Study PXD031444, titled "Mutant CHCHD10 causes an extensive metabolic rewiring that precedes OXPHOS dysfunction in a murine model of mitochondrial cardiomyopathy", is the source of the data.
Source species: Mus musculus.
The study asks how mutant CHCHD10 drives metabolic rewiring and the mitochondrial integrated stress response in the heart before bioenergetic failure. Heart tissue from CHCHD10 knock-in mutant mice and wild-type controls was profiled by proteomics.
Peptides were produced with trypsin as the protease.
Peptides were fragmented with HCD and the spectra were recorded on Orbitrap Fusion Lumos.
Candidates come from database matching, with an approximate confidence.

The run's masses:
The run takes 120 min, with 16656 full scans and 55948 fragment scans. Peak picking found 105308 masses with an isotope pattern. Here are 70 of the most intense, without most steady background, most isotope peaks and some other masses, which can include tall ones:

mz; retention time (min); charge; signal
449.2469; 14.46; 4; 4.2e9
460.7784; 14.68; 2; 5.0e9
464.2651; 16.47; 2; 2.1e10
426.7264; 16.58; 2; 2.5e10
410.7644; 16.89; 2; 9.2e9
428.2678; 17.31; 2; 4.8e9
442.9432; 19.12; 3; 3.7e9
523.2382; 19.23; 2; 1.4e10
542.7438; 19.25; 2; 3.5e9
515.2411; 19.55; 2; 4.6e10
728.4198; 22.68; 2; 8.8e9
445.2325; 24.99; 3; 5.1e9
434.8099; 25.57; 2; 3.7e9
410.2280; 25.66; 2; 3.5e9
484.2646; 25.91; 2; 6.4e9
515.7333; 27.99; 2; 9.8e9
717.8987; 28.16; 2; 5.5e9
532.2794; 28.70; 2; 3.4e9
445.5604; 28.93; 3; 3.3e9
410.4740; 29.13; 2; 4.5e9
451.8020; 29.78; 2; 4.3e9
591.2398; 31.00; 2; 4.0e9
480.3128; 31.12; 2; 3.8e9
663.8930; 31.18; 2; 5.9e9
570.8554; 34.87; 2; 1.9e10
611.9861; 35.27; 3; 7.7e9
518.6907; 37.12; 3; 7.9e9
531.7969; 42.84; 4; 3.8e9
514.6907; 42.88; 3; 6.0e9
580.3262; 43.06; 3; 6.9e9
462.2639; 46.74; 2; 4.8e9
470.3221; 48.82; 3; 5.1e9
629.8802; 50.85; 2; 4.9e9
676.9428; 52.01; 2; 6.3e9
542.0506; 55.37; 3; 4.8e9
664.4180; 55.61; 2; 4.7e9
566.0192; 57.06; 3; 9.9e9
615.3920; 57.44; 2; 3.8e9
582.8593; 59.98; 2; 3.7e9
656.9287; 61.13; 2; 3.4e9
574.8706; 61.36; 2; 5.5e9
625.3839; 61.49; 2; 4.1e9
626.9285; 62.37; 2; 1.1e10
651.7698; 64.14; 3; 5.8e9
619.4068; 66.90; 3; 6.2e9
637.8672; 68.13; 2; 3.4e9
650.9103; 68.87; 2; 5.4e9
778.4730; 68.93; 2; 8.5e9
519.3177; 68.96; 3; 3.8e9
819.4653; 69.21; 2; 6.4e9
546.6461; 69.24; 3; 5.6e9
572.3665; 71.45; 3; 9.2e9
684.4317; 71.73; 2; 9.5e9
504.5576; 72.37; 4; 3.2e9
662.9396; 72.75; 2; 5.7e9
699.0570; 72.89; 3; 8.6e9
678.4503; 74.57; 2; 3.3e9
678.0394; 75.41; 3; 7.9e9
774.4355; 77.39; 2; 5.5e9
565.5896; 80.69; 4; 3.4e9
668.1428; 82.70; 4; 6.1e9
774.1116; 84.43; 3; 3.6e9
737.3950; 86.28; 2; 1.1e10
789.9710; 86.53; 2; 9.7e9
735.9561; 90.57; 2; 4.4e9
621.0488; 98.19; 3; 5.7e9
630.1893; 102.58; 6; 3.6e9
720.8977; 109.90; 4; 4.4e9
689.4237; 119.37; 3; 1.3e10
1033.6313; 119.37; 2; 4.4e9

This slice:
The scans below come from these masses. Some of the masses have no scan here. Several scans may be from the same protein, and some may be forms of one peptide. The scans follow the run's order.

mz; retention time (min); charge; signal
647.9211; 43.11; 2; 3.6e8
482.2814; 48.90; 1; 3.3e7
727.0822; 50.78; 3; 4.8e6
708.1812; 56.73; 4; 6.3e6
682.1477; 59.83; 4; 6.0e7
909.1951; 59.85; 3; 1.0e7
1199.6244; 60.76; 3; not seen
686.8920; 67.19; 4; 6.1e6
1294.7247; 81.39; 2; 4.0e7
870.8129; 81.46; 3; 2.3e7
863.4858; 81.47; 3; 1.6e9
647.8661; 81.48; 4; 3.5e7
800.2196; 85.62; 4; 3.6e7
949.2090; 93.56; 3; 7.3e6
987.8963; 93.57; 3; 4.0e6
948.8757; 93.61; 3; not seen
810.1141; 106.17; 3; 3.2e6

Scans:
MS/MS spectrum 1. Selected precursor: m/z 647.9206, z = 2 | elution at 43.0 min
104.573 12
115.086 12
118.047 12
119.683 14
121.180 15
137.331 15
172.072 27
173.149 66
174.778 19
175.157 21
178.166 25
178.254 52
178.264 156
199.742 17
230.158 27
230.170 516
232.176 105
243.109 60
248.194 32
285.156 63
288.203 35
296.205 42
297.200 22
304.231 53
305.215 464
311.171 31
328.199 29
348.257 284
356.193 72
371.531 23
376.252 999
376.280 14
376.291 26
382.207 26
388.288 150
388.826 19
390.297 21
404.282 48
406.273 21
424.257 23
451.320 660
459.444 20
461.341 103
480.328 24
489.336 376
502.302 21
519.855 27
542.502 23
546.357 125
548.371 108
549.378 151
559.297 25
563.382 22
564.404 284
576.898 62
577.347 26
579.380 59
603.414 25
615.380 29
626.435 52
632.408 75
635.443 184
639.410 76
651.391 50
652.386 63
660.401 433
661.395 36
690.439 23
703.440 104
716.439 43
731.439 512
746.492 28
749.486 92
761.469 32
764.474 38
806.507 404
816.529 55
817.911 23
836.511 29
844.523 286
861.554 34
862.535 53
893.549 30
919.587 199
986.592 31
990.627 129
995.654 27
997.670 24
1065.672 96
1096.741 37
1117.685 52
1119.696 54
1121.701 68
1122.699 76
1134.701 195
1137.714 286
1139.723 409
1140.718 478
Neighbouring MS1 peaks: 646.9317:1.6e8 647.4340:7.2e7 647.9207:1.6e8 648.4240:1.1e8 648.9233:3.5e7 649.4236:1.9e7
Annotated peaks: 451.320 -> y1+ +K[TMTpro], 564.404 -> y2+ +L, 635.443 -> y3+ +A, 749.486 -> y4+ +N, 806.507 -> y5+ +G, 919.587 -> y6+ +I, 376.252 -> b1+ +[TMTpro]-A, 489.336 -> b2+ +I, 546.357 -> b3+ +G, 660.401 -> b4+ +N, 731.439 -> b5+ +A, 844.523 -> b6+ +L, 348.257 -> a1+, 461.341 -> a2+, 632.408 -> a4+, 703.440 -> a5+, 816.529 -> a6+, 639.410 -> precursor-NH3++, 172.072 -> internal GN, 243.109 -> internal GNA, 285.156 -> internal IGN, 356.193 -> internal IGNA, 305.215 -> cleaved tag
Likeliest peptide: [TMTpro]-AIGNALK[TMTpro] - 99%
Source protein: ATP synthase peripheral stalk subunit d, mitochondrial (Atp5pd, Q9DCX2)

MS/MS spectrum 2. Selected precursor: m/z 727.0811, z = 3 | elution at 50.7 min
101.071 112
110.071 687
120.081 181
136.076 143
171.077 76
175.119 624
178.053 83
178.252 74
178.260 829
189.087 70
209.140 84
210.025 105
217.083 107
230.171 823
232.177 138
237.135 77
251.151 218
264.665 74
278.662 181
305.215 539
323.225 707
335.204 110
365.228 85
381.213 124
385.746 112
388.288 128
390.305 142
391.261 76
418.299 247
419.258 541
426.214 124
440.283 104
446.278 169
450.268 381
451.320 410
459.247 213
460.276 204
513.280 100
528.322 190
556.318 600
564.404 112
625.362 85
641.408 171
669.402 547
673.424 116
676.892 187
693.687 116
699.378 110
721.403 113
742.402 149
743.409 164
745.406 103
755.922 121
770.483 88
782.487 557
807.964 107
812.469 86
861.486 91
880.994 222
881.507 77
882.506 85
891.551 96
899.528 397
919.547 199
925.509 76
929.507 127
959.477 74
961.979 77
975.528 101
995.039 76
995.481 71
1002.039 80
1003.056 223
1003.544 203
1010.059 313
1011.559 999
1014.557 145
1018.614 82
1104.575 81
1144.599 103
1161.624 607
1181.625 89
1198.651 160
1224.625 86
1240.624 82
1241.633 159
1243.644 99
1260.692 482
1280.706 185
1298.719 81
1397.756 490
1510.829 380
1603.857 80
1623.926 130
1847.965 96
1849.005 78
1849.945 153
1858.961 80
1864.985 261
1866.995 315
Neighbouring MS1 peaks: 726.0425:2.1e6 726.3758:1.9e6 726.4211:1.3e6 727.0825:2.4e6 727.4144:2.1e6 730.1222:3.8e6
Annotated peaks: 175.119 -> y1+ +R, 770.483 -> y3+ +YK[TMTpro], 385.746 -> y3++, 899.528 -> y4+ +E, 450.268 -> y4++, 1014.557 -> y5+ +D, 1161.624 -> y6+ +F, 1260.692 -> y7+ +V, 1397.756 -> y8+ +H, 699.378 -> y8++, 1510.829 -> y9+ +L, 755.922 -> y9++, 1623.926 -> y10+ +L, 812.469 -> y10++, 880.994 -> y11++ +H, 419.258 -> b1+ +[TMTpro]-N, 556.318 -> b2+ +H, 278.662 -> b2++, 669.402 -> b3+ +L, 335.204 -> b3++, 782.487 -> b4+ +L, 919.547 -> b5+ +H, 460.276 -> b5++, 1018.614 -> b6+ +V, 1280.706 -> b8+ +FD, 1003.056 -> b11++ +EYK[TMTpro], 882.506 -> y4-NH3+, 1144.599 -> y6-NH3+, 391.261 -> a1+, 528.322 -> a2+, 641.408 -> a3+, 891.551 -> a5+, 721.403 -> precursor-NH3+++, 209.140 -> internal HV-CO, 237.135 -> internal HV, 251.151 -> internal HL, 110.071 -> immonium H, 120.081 -> immonium F, 136.076 -> immonium Y, 305.215 -> cleaved tag
Likeliest peptide: [TMTpro]-NHLLHVFDEYK[TMTpro]R - 99%
Source protein: Annexin A4 (Anxa4, P97429)

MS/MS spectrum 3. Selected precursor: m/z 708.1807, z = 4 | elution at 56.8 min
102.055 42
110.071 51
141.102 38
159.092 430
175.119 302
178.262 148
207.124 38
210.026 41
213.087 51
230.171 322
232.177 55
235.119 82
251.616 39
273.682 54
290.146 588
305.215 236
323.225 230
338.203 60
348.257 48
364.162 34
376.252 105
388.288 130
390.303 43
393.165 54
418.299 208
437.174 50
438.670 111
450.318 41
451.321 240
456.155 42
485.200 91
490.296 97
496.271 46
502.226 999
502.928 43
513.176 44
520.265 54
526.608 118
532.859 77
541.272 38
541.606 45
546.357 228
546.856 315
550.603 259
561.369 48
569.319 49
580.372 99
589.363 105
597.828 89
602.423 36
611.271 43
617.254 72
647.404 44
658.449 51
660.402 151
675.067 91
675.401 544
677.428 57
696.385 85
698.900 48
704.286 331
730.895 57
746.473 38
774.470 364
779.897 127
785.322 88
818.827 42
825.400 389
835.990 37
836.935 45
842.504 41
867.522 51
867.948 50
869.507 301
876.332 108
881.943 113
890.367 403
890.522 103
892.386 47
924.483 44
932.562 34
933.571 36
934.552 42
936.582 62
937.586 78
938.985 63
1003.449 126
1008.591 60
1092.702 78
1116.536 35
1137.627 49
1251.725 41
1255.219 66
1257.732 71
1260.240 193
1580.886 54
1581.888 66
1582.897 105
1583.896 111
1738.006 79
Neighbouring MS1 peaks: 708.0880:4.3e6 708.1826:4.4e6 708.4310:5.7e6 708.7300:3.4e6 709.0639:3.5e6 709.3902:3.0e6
Annotated peaks: 451.321 -> y1+ +K[TMTpro], 580.372 -> y4++ +FEK[TMTpro], 1738.006 -> y10+, 869.507 -> y10++, 818.827 -> y14+++, 376.252 -> b1+ +[TMTpro]-A, 490.296 -> b2+ +N, 589.363 -> b3+ +V, 660.402 -> b4+ +A, 1092.702 -> b5+ +K[TMTpro], 546.856 -> b5++, 835.990 -> b11++, 1257.732 -> y5-NH3+, 348.257 -> a1+, 561.369 -> a3+, 102.055 -> immonium E, 305.215 -> cleaved tag
Likeliest peptide: [TMTpro]-ANVAK[TMTpro]PGLVD[Dehydrated]DFEK[TMTpro]K[TMTpro] - 25% or [TMTpro]-ANVAK[TMTpro]PGLVDD[Dehydrated]FEK[TMTpro]K[TMTpro] - 15% or other - 60%
The site of the modification is ambiguous.
Source protein: ATP synthase peripheral stalk subunit d, mitochondrial (Atp5pd, Q9DCX2), if the peptide is right

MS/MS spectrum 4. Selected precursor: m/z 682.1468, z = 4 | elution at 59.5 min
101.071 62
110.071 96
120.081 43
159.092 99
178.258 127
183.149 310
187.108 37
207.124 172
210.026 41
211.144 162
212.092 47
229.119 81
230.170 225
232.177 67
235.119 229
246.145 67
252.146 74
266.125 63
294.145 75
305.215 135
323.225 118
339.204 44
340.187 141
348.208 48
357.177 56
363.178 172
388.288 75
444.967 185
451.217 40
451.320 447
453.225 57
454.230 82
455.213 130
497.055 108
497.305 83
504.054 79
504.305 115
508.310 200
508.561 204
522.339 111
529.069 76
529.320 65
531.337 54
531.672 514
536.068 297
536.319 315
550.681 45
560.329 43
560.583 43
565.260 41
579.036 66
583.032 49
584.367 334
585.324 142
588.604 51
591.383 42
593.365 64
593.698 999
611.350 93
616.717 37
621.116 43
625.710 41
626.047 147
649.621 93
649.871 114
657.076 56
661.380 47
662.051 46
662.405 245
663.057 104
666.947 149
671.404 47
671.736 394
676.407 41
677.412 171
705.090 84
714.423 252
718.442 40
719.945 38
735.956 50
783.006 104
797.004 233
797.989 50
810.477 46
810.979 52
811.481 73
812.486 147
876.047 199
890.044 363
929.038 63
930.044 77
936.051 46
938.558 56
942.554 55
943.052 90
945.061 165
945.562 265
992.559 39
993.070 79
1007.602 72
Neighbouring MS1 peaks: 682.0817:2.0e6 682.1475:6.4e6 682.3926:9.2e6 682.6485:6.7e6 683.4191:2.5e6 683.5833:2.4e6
Annotated peaks: 246.145 -> y2+ +NL, 585.324 -> y5+ +PIE, 666.947 -> b3++ +[TMTpro]-K[TMTpro]K[TMTpro]Y, 444.967 -> b3+++, 797.004 -> b5++ +PY, 531.672 -> b5+++, 890.044 -> b6++ +W, 593.698 -> b6+++, 626.047 -> b7+++ +P, 671.736 -> b8+++ +H, 714.423 -> b9+++ +Q, 229.119 -> y2-NH3+, 357.177 -> y3-H2O+, 339.204 -> internal QPI, 340.187 -> internal PIE, 363.178 -> internal PHQ, 454.230 -> internal PIEN, 101.071 -> immonium Q, 110.071 -> immonium H, 159.092 -> immonium W, 305.215 -> cleaved tag
Likeliest peptide: [TMTpro]-K[TMTpro]K[TMTpro]YPYWPHQPIENL - 85% or other - 15%
Source protein: ATP synthase peripheral stalk subunit d, mitochondrial (Atp5pd, Q9DCX2)

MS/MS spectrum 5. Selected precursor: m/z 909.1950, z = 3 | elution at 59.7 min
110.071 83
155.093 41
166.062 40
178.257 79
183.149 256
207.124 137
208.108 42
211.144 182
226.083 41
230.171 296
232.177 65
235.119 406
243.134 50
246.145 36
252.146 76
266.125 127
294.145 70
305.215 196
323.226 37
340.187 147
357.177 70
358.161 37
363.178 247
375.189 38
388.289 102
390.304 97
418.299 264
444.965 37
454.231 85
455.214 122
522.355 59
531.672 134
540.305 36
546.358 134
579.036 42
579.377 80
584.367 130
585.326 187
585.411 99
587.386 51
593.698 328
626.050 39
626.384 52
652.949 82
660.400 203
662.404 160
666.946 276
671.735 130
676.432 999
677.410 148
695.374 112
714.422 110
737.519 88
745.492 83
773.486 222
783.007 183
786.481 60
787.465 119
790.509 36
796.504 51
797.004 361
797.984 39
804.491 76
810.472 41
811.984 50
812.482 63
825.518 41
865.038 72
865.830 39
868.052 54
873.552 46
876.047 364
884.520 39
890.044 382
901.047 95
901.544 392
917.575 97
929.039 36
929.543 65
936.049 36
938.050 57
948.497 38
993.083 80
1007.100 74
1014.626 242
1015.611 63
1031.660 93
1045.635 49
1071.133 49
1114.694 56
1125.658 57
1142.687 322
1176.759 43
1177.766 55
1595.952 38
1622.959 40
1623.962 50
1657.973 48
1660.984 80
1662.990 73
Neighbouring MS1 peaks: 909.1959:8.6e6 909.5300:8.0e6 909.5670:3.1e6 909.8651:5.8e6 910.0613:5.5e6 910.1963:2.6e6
The same neutral mass as scan 4, at another charge and at about the same time. Recurring here: scan 4's b3++, b5++, b6++, y2+ and y5+.
Annotated peaks: 246.145 -> y2+ +NL, 375.189 -> y3+ +E, 585.326 -> y5+ +PI, 737.519 -> b1+ +[TMTpro]-K[TMTpro], 585.411 -> b2++ +K[TMTpro], 666.946 -> b3++ +Y, 797.004 -> b5++ +PY, 890.044 -> b6++ +W, 1007.100 -> b8++ +PH, 1071.133 -> b9++ +Q, 357.177 -> y3-H2O+, 358.161 -> y3-NH3+, 695.374 -> y6-H2O+, 110.071 -> immonium H, 305.215 -> cleaved tag
Likeliest peptide: [TMTpro]-K[TMTpro]K[TMTpro]YPYWPHQPIENL - 99%
Source protein: ATP synthase peripheral stalk subunit d, mitochondrial (Atp5pd, Q9DCX2)

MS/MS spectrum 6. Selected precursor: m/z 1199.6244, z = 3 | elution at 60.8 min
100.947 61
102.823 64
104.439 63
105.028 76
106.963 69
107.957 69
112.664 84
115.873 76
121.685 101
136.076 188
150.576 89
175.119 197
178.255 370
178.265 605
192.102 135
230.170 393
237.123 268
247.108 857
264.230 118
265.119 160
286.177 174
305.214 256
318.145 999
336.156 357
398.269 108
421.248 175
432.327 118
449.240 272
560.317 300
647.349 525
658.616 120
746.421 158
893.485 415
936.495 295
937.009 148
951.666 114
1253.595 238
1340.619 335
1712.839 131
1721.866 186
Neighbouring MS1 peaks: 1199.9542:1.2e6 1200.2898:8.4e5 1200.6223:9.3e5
Annotated peaks: 175.119 -> y1+ +R, 560.317 -> y5+, 647.349 -> y6+ +S, 746.421 -> y7+ +V, 893.485 -> y8+ +F, 1253.595 -> y11+ +C[Carbamidomethyl]AE, 1340.619 -> y12+ +S, 936.495 -> y14++ +VK[TMTpro], 265.119 -> b2+ +YT, 336.156 -> b3+ +A, 449.240 -> b4+ +L, 247.108 -> b2-H2O+, 318.145 -> b3-H2O+, 237.123 -> a2+, 421.248 -> a4+, 286.177 -> internal TAL, 136.076 -> immonium Y, 305.214 -> cleaved tag
Likeliest peptide: YTALVDQEEK[TMTpro]EDVK[TMTpro]SC[Carbamidomethyl]AEFVSGSQLR - 90%
Source protein: ATP synthase peripheral stalk subunit d, mitochondrial (Atp5pd, Q9DCX2)

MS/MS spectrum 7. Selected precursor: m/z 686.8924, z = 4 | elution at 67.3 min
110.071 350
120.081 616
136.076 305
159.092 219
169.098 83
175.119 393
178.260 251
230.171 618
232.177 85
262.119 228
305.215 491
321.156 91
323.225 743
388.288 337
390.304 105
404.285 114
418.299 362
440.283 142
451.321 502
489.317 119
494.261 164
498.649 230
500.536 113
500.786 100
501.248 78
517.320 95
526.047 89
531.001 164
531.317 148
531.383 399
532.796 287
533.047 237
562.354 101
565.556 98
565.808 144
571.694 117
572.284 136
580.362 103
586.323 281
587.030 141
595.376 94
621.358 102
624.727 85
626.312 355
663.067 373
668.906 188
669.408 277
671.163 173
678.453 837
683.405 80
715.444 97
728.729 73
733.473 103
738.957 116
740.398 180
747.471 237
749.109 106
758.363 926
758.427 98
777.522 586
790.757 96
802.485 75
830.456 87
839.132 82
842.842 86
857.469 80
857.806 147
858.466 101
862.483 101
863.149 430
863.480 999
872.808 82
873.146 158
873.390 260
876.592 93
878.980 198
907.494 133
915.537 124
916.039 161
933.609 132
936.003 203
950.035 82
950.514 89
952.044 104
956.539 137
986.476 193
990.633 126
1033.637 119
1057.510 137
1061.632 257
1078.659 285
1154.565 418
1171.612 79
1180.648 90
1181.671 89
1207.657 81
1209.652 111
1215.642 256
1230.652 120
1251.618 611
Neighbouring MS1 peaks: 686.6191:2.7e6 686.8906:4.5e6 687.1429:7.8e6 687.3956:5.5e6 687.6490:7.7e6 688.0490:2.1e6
Annotated peaks: 175.119 -> y1+ +R, 501.248 -> y3+ +YY, 572.284 -> y4+ +A, 758.363 -> y5+ +W, 873.390 -> y6+ +D, 986.476 -> y7+ +I, 1057.510 -> y8+ +A, 1154.565 -> y9+ +P, 1251.618 -> y10+ +P, 626.312 -> y10++, 323.225 -> b3++ +[TMTpro]-RLA, 1061.632 -> b7+, 531.317 -> b7++, 747.471 -> b8++ +K[TMTpro], 498.649 -> b8+++, 531.001 -> b9+++ +P, 587.030 -> b11+++ +PA, 624.727 -> b12+++ +I, 663.067 -> b13+++ +D, 321.156 -> y2-NH3+, 715.444 -> b4-NH3+, 738.957 -> b8-NH3++, 1033.637 -> a7+, 494.261 -> internal PPAID, 136.076 -> immonium Y, 159.092 -> immonium W, 305.215 -> cleaved tag
Likeliest peptide: [TMTpro]-RLASLSEK[TMTpro]PPAIDWAYYR - 99%
Source protein: ATP synthase peripheral stalk subunit d, mitochondrial (Atp5pd, Q9DCX2)

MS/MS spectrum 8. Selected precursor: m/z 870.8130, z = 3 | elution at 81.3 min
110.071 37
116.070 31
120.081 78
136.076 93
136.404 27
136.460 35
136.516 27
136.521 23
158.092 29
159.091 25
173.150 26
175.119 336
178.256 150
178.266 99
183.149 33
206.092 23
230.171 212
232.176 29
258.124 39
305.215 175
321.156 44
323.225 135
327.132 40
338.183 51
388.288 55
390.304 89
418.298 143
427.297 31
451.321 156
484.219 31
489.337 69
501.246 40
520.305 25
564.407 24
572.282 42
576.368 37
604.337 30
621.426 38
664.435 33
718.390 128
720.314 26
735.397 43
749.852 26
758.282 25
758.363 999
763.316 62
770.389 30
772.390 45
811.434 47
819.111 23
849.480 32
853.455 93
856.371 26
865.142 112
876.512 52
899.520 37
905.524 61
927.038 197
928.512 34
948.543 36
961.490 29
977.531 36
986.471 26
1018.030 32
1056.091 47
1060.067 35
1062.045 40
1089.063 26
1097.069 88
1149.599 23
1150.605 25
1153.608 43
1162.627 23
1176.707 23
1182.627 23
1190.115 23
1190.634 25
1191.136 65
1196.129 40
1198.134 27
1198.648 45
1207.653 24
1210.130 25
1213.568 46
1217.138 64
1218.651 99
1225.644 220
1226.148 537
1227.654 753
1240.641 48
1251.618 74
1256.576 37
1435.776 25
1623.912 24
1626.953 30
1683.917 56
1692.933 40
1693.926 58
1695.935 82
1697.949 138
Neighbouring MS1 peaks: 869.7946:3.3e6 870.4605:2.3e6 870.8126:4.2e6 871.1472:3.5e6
Against scan 7, this peptide measures about 134.12 Da lighter. Shared peaks include scan 7's y1+, y3+, y4+, y5+, y7+ and y10+.
Annotated peaks: 175.119 -> y1+ +R, 338.183 -> y2+ +Y, 501.246 -> y3+ +Y, 572.282 -> y4+ +A, 758.363 -> y5+ +W, 986.471 -> y7+ +ID, 1251.618 -> y10+ +PPA, 1683.917 -> y11+ +K[TMTpro], 961.490 -> y13++ +SE[Cation:Na], 1018.030 -> y14++ +L, 1097.069 -> y16++ +AS, 418.298 -> b1+ +[TMTpro]-L, 489.337 -> b2+ +A, 576.368 -> b3+ +S, 927.038 -> b12++, 1218.651 -> b16++, 158.092 -> y1-NH3+, 321.156 -> y2-NH3+, 484.219 -> y3-NH3+, 856.371 -> y6-NH3+, 390.304 -> a1+, 865.142 -> precursor-NH3+++, 136.076 -> immonium Y, 159.091 -> immonium W, 305.215 -> cleaved tag
Likeliest peptide: [TMTpro]-LASLSEK[TMTpro]PPAIDWAYYR with a sodium ion in place of a proton (+21.982 Da) (unlocalised) - 90%
Source protein: ATP synthase peripheral stalk subunit d, mitochondrial (Atp5pd, Q9DCX2)

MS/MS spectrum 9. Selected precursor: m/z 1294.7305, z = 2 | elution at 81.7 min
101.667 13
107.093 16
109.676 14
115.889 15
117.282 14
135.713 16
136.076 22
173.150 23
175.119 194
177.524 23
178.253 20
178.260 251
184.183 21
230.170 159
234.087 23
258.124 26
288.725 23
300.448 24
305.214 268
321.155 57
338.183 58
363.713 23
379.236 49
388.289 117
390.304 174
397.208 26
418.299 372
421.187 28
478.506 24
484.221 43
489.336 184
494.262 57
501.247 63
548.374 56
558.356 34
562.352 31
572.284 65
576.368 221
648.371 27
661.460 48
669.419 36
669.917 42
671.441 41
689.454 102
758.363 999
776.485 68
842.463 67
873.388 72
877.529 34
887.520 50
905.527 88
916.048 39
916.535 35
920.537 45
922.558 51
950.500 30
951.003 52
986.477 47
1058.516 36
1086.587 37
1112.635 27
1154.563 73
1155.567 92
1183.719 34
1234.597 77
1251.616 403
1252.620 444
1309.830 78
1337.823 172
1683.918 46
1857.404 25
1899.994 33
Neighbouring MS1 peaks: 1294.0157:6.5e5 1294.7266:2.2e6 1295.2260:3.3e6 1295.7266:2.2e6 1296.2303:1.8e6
Compared with scan 8, this peptide measures about 21.97 Da lighter. Recurring here: that scan's y1+, y2+, y3+, y4+, y5+, y7+, y10+ and y11+. Moved by the same mass, divided by the ion's charge: scan 8's b12++ to 916.048, y13++ to 950.500.
Annotated peaks: 175.119 -> y1+ +R, 338.183 -> y2+ +Y, 501.247 -> y3+ +Y, 572.284 -> y4+ +A, 758.363 -> y5+ +W, 873.388 -> y6+ +D, 986.477 -> y7+ +I, 1154.563 -> y9+ +PA, 1251.616 -> y10+ +P, 1683.918 -> y11+ +K[TMTpro], 842.463 -> y11++, 1899.994 -> y13+ +SE, 950.500 -> y13++, 418.299 -> b1+ +[TMTpro]-L, 489.336 -> b2+ +A, 576.368 -> b3+ +S, 689.454 -> b4+ +L, 776.485 -> b5+ +S, 905.527 -> b6+ +E, 1337.823 -> b7+ +K[TMTpro], 916.048 -> b12++, 321.155 -> y2-NH3+, 484.221 -> y3-NH3+, 1234.597 -> y10-NH3+, 558.356 -> b3-H2O+, 671.441 -> b4-H2O+, 887.520 -> b6-H2O+, 390.304 -> a1+, 548.374 -> a3+, 661.460 -> a4+, 877.529 -> a6+, 1309.830 -> a7+, 258.124 -> internal WA, 379.236 -> internal PPAI, 397.208 -> internal PAID, 421.187 -> internal WAY, 494.262 -> internal PPAID, 562.352 -> internal EK[TMTpro], 136.076 -> immonium Y, 305.214 -> cleaved tag, 951.003 -> y13++ isotope, 1155.567 -> y9+ isotope, 1252.620 -> y10+ isotope
Likeliest peptide: [TMTpro]-LASLSEK[TMTpro]PPAIDWAYYR - 99%
Source protein: ATP synthase peripheral stalk subunit d, mitochondrial (Atp5pd, Q9DCX2)

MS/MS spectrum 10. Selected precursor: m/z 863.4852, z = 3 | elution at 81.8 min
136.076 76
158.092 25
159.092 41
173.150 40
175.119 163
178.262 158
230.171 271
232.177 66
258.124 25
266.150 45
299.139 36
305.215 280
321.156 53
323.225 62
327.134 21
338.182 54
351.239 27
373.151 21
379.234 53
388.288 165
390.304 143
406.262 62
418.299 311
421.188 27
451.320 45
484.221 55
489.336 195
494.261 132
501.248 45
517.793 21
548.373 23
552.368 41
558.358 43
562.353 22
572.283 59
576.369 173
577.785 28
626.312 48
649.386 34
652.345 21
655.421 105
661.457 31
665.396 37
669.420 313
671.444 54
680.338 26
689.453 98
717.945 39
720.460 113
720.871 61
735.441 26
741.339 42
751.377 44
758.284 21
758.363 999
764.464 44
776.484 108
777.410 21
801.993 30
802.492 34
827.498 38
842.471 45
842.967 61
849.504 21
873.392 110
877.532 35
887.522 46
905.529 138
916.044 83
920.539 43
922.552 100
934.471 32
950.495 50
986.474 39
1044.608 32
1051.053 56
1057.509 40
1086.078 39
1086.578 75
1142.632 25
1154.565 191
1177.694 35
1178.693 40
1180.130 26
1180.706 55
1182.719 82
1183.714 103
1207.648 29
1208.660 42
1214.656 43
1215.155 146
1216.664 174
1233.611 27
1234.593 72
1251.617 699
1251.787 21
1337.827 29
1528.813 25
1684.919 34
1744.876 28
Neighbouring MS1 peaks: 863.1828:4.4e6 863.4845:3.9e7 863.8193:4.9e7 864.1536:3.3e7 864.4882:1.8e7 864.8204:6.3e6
Same neutral mass as scan 9, at another charge and at about the same time. Shared peaks include that scan's y4+, y5+, y6+, y7+, y9+, y10+, y11++ and y13++.
Annotated peaks: 175.119 -> y1+ +R, 338.182 -> y2+ +Y, 501.248 -> y3+ +Y, 572.283 -> y4+ +A, 758.363 -> y5+ +W, 873.392 -> y6+ +D, 986.474 -> y7+ +I, 1057.509 -> y8+ +A, 1154.565 -> y9+ +P, 577.785 -> y9++, 1251.617 -> y10+ +P, 626.312 -> y10++, 842.471 -> y11++ +K[TMTpro], 950.495 -> y13++ +SE, 1086.078 -> y16++ +ASL, 418.299 -> b1+ +[TMTpro]-L, 489.336 -> b2+ +A, 576.369 -> b3+ +S, 689.453 -> b4+ +L, 776.484 -> b5+ +S, 905.529 -> b6+ +E, 1337.827 -> b7+ +K[TMTpro], 669.420 -> b7++, 717.945 -> b8++ +P, 801.993 -> b10++ +PA, 916.044 -> b12++ +ID, 1044.608 -> b14++ +WA, 158.092 -> y1-NH3+, 321.156 -> y2-NH3+, 484.221 -> y3-NH3+, 741.339 -> y5-NH3+, 1233.611 -> y10-H2O+, 1234.593 -> y10-NH3+, 558.358 -> b3-H2O+, 671.444 -> b4-H2O+, 887.522 -> b6-H2O+, 390.304 -> a1+, 548.373 -> a3+, 661.457 -> a4+, 877.532 -> a6+, 258.124 -> internal WA, 266.150 -> internal PPA, 299.139 -> internal YY-CO, 327.134 -> internal YY, 373.151 -> internal DWA, 379.234 -> internal PPAI, 421.188 -> internal WAY, 494.261 -> internal PPAID, 562.353 -> internal EK[TMTpro], 649.386 -> internal SEK[TMTpro], 680.338 -> internal PPAIDW, 136.076 -> immonium Y, 159.092 -> immonium W, 305.215 -> cleaved tag, 802.492 -> b10++ isotope, 842.967 -> y11++ isotope, 1086.578 -> y16++ isotope
Likeliest peptide: [TMTpro]-LASLSEK[TMTpro]PPAIDWAYYR - 99%
Source protein: ATP synthase peripheral stalk subunit d, mitochondrial (Atp5pd, Q9DCX2)

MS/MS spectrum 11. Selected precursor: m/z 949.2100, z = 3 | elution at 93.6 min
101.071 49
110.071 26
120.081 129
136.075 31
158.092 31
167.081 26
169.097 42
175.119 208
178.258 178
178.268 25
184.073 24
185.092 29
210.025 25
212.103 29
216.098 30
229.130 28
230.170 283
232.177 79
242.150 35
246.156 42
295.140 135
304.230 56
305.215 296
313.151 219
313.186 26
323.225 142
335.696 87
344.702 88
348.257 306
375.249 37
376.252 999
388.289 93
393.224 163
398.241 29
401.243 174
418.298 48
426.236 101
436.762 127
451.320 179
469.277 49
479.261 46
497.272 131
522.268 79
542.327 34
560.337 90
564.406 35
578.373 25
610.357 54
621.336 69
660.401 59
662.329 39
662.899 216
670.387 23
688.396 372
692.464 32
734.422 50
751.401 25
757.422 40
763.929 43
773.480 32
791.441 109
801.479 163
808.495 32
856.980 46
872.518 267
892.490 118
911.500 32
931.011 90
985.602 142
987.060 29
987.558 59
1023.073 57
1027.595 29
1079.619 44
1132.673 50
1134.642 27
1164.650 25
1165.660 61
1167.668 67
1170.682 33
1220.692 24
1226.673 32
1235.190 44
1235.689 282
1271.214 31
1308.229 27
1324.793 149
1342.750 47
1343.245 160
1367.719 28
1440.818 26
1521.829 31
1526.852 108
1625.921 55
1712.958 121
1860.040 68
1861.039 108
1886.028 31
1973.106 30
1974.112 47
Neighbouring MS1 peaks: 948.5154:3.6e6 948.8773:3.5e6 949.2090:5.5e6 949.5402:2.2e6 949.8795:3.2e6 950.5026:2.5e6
Annotated peaks: 175.119 -> y1+ +R, 246.156 -> y2+ +A, 393.224 -> y3+ +F, 522.268 -> y4+ +E, 621.336 -> y5+ +V, 734.422 -> y6+ +L, 791.441 -> y7+ +G, 892.490 -> y8+ +T, 1324.793 -> y9+ +K[TMTpro], 662.899 -> y9++, 1526.852 -> y11+ +SD, 763.929 -> y11++, 1625.921 -> y12+ +V, 1712.958 -> y13+ +S, 856.980 -> y13++, 1973.106 -> y15+ +LF, 987.060 -> y15++, 1235.190 -> y20++, 376.252 -> b1+ +[TMTpro]-A, 560.337 -> b3+ +PS, 688.396 -> b4+ +Q, 801.479 -> b5+ +L, 872.518 -> b6+ +A, 985.602 -> b7+ +L, 1132.673 -> b8+ +F, 1027.595 -> b14++, 158.092 -> y1-NH3+, 229.130 -> y2-NH3+, 1134.642 -> y18-NH3++, 1226.673 -> y20-NH3++, 542.327 -> b3-H2O+, 670.387 -> b4-H2O+, 348.257 -> a1+, 660.401 -> a4+, 773.480 -> a5+, 167.081 -> internal PS-H2O, 185.092 -> internal PS, 216.098 -> internal SQ, 242.150 -> internal QL, 295.140 -> internal PSQ-H2O, 313.151 -> internal PSQ, 313.186 -> internal QLA, 426.236 -> internal PSQL, 497.272 -> internal PSQLA, 610.357 -> internal PSQLAL, 101.071 -> immonium Q, 120.081 -> immonium F, 305.215 -> cleaved tag, 987.558 -> y15++ isotope, 1235.689 -> y20++ isotope, 1974.112 -> y15+ isotope
Likeliest peptide: [TMTpro]-APSQLALFSVSDK[TMTpro]TGLVEFAR selected as M+1 - 99%
Source protein: Bifunctional purine biosynthesis protein ATIC (Atic, Q9CWJ9)

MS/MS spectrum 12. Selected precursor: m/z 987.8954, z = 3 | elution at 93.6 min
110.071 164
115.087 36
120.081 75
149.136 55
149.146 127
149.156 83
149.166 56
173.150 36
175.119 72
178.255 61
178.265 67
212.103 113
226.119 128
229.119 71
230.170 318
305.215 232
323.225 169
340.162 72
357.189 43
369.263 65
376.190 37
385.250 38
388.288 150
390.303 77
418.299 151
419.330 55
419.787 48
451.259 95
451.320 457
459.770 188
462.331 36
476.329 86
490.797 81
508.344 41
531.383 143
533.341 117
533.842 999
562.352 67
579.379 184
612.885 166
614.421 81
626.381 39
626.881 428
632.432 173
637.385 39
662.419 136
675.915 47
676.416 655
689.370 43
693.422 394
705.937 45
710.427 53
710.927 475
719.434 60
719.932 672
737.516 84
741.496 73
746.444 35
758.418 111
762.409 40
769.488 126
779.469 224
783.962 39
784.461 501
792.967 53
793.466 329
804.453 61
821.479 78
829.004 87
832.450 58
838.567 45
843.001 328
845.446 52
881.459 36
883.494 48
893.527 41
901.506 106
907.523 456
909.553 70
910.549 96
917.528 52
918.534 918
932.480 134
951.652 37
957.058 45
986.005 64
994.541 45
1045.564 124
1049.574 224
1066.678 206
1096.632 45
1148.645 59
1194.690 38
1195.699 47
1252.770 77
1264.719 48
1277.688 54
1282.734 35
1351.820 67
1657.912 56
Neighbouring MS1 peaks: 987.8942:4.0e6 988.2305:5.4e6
Annotated peaks: 451.320 -> y1+ +K[TMTpro], 579.379 -> y2+ +Q, 693.422 -> y3+ +N, 821.479 -> y4+ +Q, 918.534 -> y5+ +P, 459.770 -> y5++, 1049.574 -> y6+ +M, 1148.645 -> y7+ +V, 1277.688 -> y8+ +E, 762.409 -> y10++ +FV, 737.516 -> b1+ +[TMTpro]-K[TMTpro], 369.263 -> b1++, 838.567 -> b2+ +T, 419.787 -> b2++, 951.652 -> b3+ +I, 476.329 -> b3++, 1066.678 -> b4+ +D, 533.842 -> b4++, 626.881 -> b5++ +W, 1351.820 -> b6+ +V, 676.416 -> b6++, 719.932 -> b7++ +S, 793.466 -> b8++ +F, 843.001 -> b9++ +V, 907.523 -> b10++ +E, 957.058 -> b11++ +V, 562.352 -> y2-NH3+, 804.453 -> y4-NH3+, 901.506 -> y5-NH3+, 451.259 -> y5-NH3++, 710.927 -> b7-H2O++, 784.461 -> b8-H2O++, 226.119 -> internal PQ, 229.119 -> internal ID, 340.162 -> internal PQN, 376.190 -> internal FVE, 120.081 -> immonium F, 305.215 -> cleaved tag
Likeliest peptide: [TMTpro]-K[TMTpro]TIDWVSFVEVMPQNQK[TMTpro] - 99%
Source protein: ATP synthase peripheral stalk subunit d, mitochondrial (Atp5pd, Q9DCX2)

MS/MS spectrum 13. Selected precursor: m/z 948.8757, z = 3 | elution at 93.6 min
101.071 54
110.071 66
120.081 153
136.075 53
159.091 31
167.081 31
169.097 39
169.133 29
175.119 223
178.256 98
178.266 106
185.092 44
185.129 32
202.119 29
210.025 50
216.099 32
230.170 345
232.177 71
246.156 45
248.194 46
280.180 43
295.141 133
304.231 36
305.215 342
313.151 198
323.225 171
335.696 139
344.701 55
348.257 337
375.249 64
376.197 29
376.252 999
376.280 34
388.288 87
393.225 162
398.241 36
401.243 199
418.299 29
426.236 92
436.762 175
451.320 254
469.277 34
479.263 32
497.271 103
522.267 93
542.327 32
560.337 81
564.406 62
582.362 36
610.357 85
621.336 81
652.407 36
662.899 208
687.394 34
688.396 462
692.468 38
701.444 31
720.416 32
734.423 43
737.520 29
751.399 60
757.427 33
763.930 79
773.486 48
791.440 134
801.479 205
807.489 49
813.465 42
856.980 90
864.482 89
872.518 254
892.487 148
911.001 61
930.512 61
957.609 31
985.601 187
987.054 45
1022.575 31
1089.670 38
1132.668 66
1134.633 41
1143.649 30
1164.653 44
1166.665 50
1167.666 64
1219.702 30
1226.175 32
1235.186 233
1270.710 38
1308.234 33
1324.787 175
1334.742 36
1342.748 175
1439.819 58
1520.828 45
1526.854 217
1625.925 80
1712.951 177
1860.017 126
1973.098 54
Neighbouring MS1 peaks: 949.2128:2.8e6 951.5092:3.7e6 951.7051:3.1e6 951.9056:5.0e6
Annotated peaks: 175.119 -> y1+ +R, 246.156 -> y2+ +A, 393.225 -> y3+ +F, 522.267 -> y4+ +E, 621.336 -> y5+ +V, 734.423 -> y6+ +L, 791.440 -> y7+ +G, 892.487 -> y8+ +T, 1324.787 -> y9+ +K[TMTpro], 662.899 -> y9++, 1439.819 -> y10+ +D, 720.416 -> y10++, 1526.854 -> y11+ +S, 763.930 -> y11++, 1625.925 -> y12+ +V, 813.465 -> y12++, 1712.951 -> y13+ +S, 856.980 -> y13++, 1860.017 -> y14+ +F, 930.512 -> y14++, 1973.098 -> y15+ +L, 987.054 -> y15++, 1022.575 -> y16++ +A, 1235.186 -> y20++, 376.252 -> b1+ +[TMTpro]-A, 560.337 -> b3+ +PS, 688.396 -> b4+ +Q, 801.479 -> b5+ +L, 872.518 -> b6+ +A, 985.601 -> b7+ +L, 1132.668 -> b8+ +F, 1219.702 -> b9+ +S, 1520.828 -> b12+ +VSD, 376.197 -> y3-NH3+, 1134.633 -> y18-NH3++, 1226.175 -> y20-H2O++, 542.327 -> b3-H2O+, 348.257 -> a1+, 773.486 -> a5+, 957.609 -> a7+, 167.081 -> internal PS-H2O, 185.092 -> internal PS, 185.129 -> internal LA, 216.099 -> internal SQ, 295.141 -> internal PSQ-H2O, 313.151 -> internal PSQ, 426.236 -> internal PSQL, 497.271 -> internal PSQLA, 610.357 -> internal PSQLAL, 101.071 -> immonium Q, 120.081 -> immonium F, 305.215 -> cleaved tag
Likeliest peptide: [TMTpro]-APSQLALFSVSDK[TMTpro]TGLVEFAR - 99%
Source protein: Bifunctional purine biosynthesis protein ATIC (Atic, Q9CWJ9)

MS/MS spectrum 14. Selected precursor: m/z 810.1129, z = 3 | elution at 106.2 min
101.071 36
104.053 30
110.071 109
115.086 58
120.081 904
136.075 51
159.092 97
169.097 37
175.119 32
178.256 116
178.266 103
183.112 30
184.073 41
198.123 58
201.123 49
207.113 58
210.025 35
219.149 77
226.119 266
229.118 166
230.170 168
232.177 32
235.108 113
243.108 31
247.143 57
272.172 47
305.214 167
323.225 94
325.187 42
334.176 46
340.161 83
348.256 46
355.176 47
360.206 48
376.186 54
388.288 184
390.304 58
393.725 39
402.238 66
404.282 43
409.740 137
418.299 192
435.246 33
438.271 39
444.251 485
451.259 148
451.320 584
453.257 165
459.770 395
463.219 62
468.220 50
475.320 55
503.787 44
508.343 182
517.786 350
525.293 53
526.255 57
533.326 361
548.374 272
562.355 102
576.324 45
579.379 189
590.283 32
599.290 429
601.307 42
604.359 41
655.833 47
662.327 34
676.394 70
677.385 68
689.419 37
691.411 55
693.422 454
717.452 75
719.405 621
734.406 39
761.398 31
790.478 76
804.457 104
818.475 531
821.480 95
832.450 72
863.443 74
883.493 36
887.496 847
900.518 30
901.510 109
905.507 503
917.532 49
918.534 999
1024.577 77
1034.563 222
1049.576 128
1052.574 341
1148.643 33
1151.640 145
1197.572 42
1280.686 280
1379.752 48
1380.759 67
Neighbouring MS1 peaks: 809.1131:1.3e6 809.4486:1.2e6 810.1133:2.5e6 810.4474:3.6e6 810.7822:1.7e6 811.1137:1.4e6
Compared with scan 12, this peptide measures about 533.35 Da lighter. The peaks in common include that scan's y1+, y2+, y3+, y4+, y5+, y5++, y6+ and y7+. Shifted by that mass: scan 12's b3+ to 418.299 (b1+ here), b4+ to 533.326 (b2+ here), b6+ to 818.475 (b4+ here).
Annotated peaks: 451.320 -> y1+ +K[TMTpro], 579.379 -> y2+ +Q, 693.422 -> y3+ +N, 821.480 -> y4+ +Q, 918.534 -> y5+ +P, 459.770 -> y5++, 1049.576 -> y6+ +M, 525.293 -> y6++, 1148.643 -> y7+ +V, 418.299 -> b1+ +[TMTpro]-I, 533.326 -> b2+ +D, 719.405 -> b3+ +W, 818.475 -> b4+ +V, 905.507 -> b5+ +S, 1052.574 -> b6+ +F, 1151.640 -> b7+ +V, 1280.686 -> b8+ +E, 1379.752 -> b9+ +V, 562.355 -> y2-NH3+, 676.394 -> y3-NH3+, 804.457 -> y4-NH3+, 901.510 -> y5-NH3+, 451.259 -> y5-NH3++, 887.496 -> b5-H2O+, 1034.563 -> b6-H2O+, 390.304 -> a1+, 691.411 -> a3+, 790.478 -> a4+, 1024.577 -> a6+, 198.123 -> internal PQ-CO, 201.123 -> internal VE-CO, 207.113 -> internal SF-CO, 219.149 -> internal FV-CO, 226.119 -> internal PQ, 229.118 -> internal VE, 235.108 -> internal SF, 243.108 -> internal QN, 247.143 -> internal FV, 334.176 -> internal VSF, 340.161 -> internal PQN, 376.186 -> internal FVE, 463.219 -> internal SFVE, 468.220 -> internal PQNQ, 101.071 -> immonium Q, 104.053 -> immonium M, 120.081 -> immonium F, 159.092 -> immonium W, 305.214 -> cleaved tag, 1380.759 -> b9+ isotope
Likeliest peptide: [TMTpro]-IDWVSFVEVMPQNQK[TMTpro] - 99%
Source protein: ATP synthase peripheral stalk subunit d, mitochondrial (Atp5pd, Q9DCX2)

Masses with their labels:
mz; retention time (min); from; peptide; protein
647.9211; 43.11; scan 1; [TMTpro]-AIGNALK[TMTpro]; Atp5pd
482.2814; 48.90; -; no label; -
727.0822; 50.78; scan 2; [TMTpro]-NHLLHVFDEYK[TMTpro]R; Anxa4
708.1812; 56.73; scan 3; [TMTpro]-ANVAK[TMTpro]PGLVD[Dehydrated]DFEK[TMTpro]K[TMTpro] (only a guess); Atp5pd, if the peptide is right
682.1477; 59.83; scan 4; [TMTpro]-K[TMTpro]K[TMTpro]YPYWPHQPIENL; Atp5pd
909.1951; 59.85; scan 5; [TMTpro]-K[TMTpro]K[TMTpro]YPYWPHQPIENL; Atp5pd
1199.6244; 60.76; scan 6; YTALVDQEEK[TMTpro]EDVK[TMTpro]SC[Carbamidomethyl]AEFVSGSQLR; Atp5pd
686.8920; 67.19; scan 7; [TMTpro]-RLASLSEK[TMTpro]PPAIDWAYYR; Atp5pd
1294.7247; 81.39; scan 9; [TMTpro]-LASLSEK[TMTpro]PPAIDWAYYR; Atp5pd
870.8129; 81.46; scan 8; [TMTpro]-LASLSEK[TMTpro]PPAIDWAYYR, carrying a sodium ion in place of a proton (+21.982 Da) at an undetermined site; Atp5pd
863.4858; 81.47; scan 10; [TMTpro]-LASLSEK[TMTpro]PPAIDWAYYR; Atp5pd
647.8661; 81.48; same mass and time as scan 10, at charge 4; [TMTpro]-LASLSEK[TMTpro]PPAIDWAYYR; Atp5pd
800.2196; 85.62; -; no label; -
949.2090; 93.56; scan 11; [TMTpro]-APSQLALFSVSDK[TMTpro]TGLVEFAR selected as M+1; Atic
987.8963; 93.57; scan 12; [TMTpro]-K[TMTpro]TIDWVSFVEVMPQNQK[TMTpro]; Atp5pd
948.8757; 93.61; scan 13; [TMTpro]-APSQLALFSVSDK[TMTpro]TGLVEFAR; Atic
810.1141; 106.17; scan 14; [TMTpro]-IDWVSFVEVMPQNQK[TMTpro]; Atp5pd

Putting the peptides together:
- Scans 1, 4, 5, 6, 7, 8, 9, 10, 12 and 14: 7 peptides of ATP synthase peripheral stalk subunit d, mitochondrial (Atp5pd, Q9DCX2). These scans cover residues 9-32, 41-58, 86-111 and 148-161 of its 161 residues. Scan 3 may belong here too.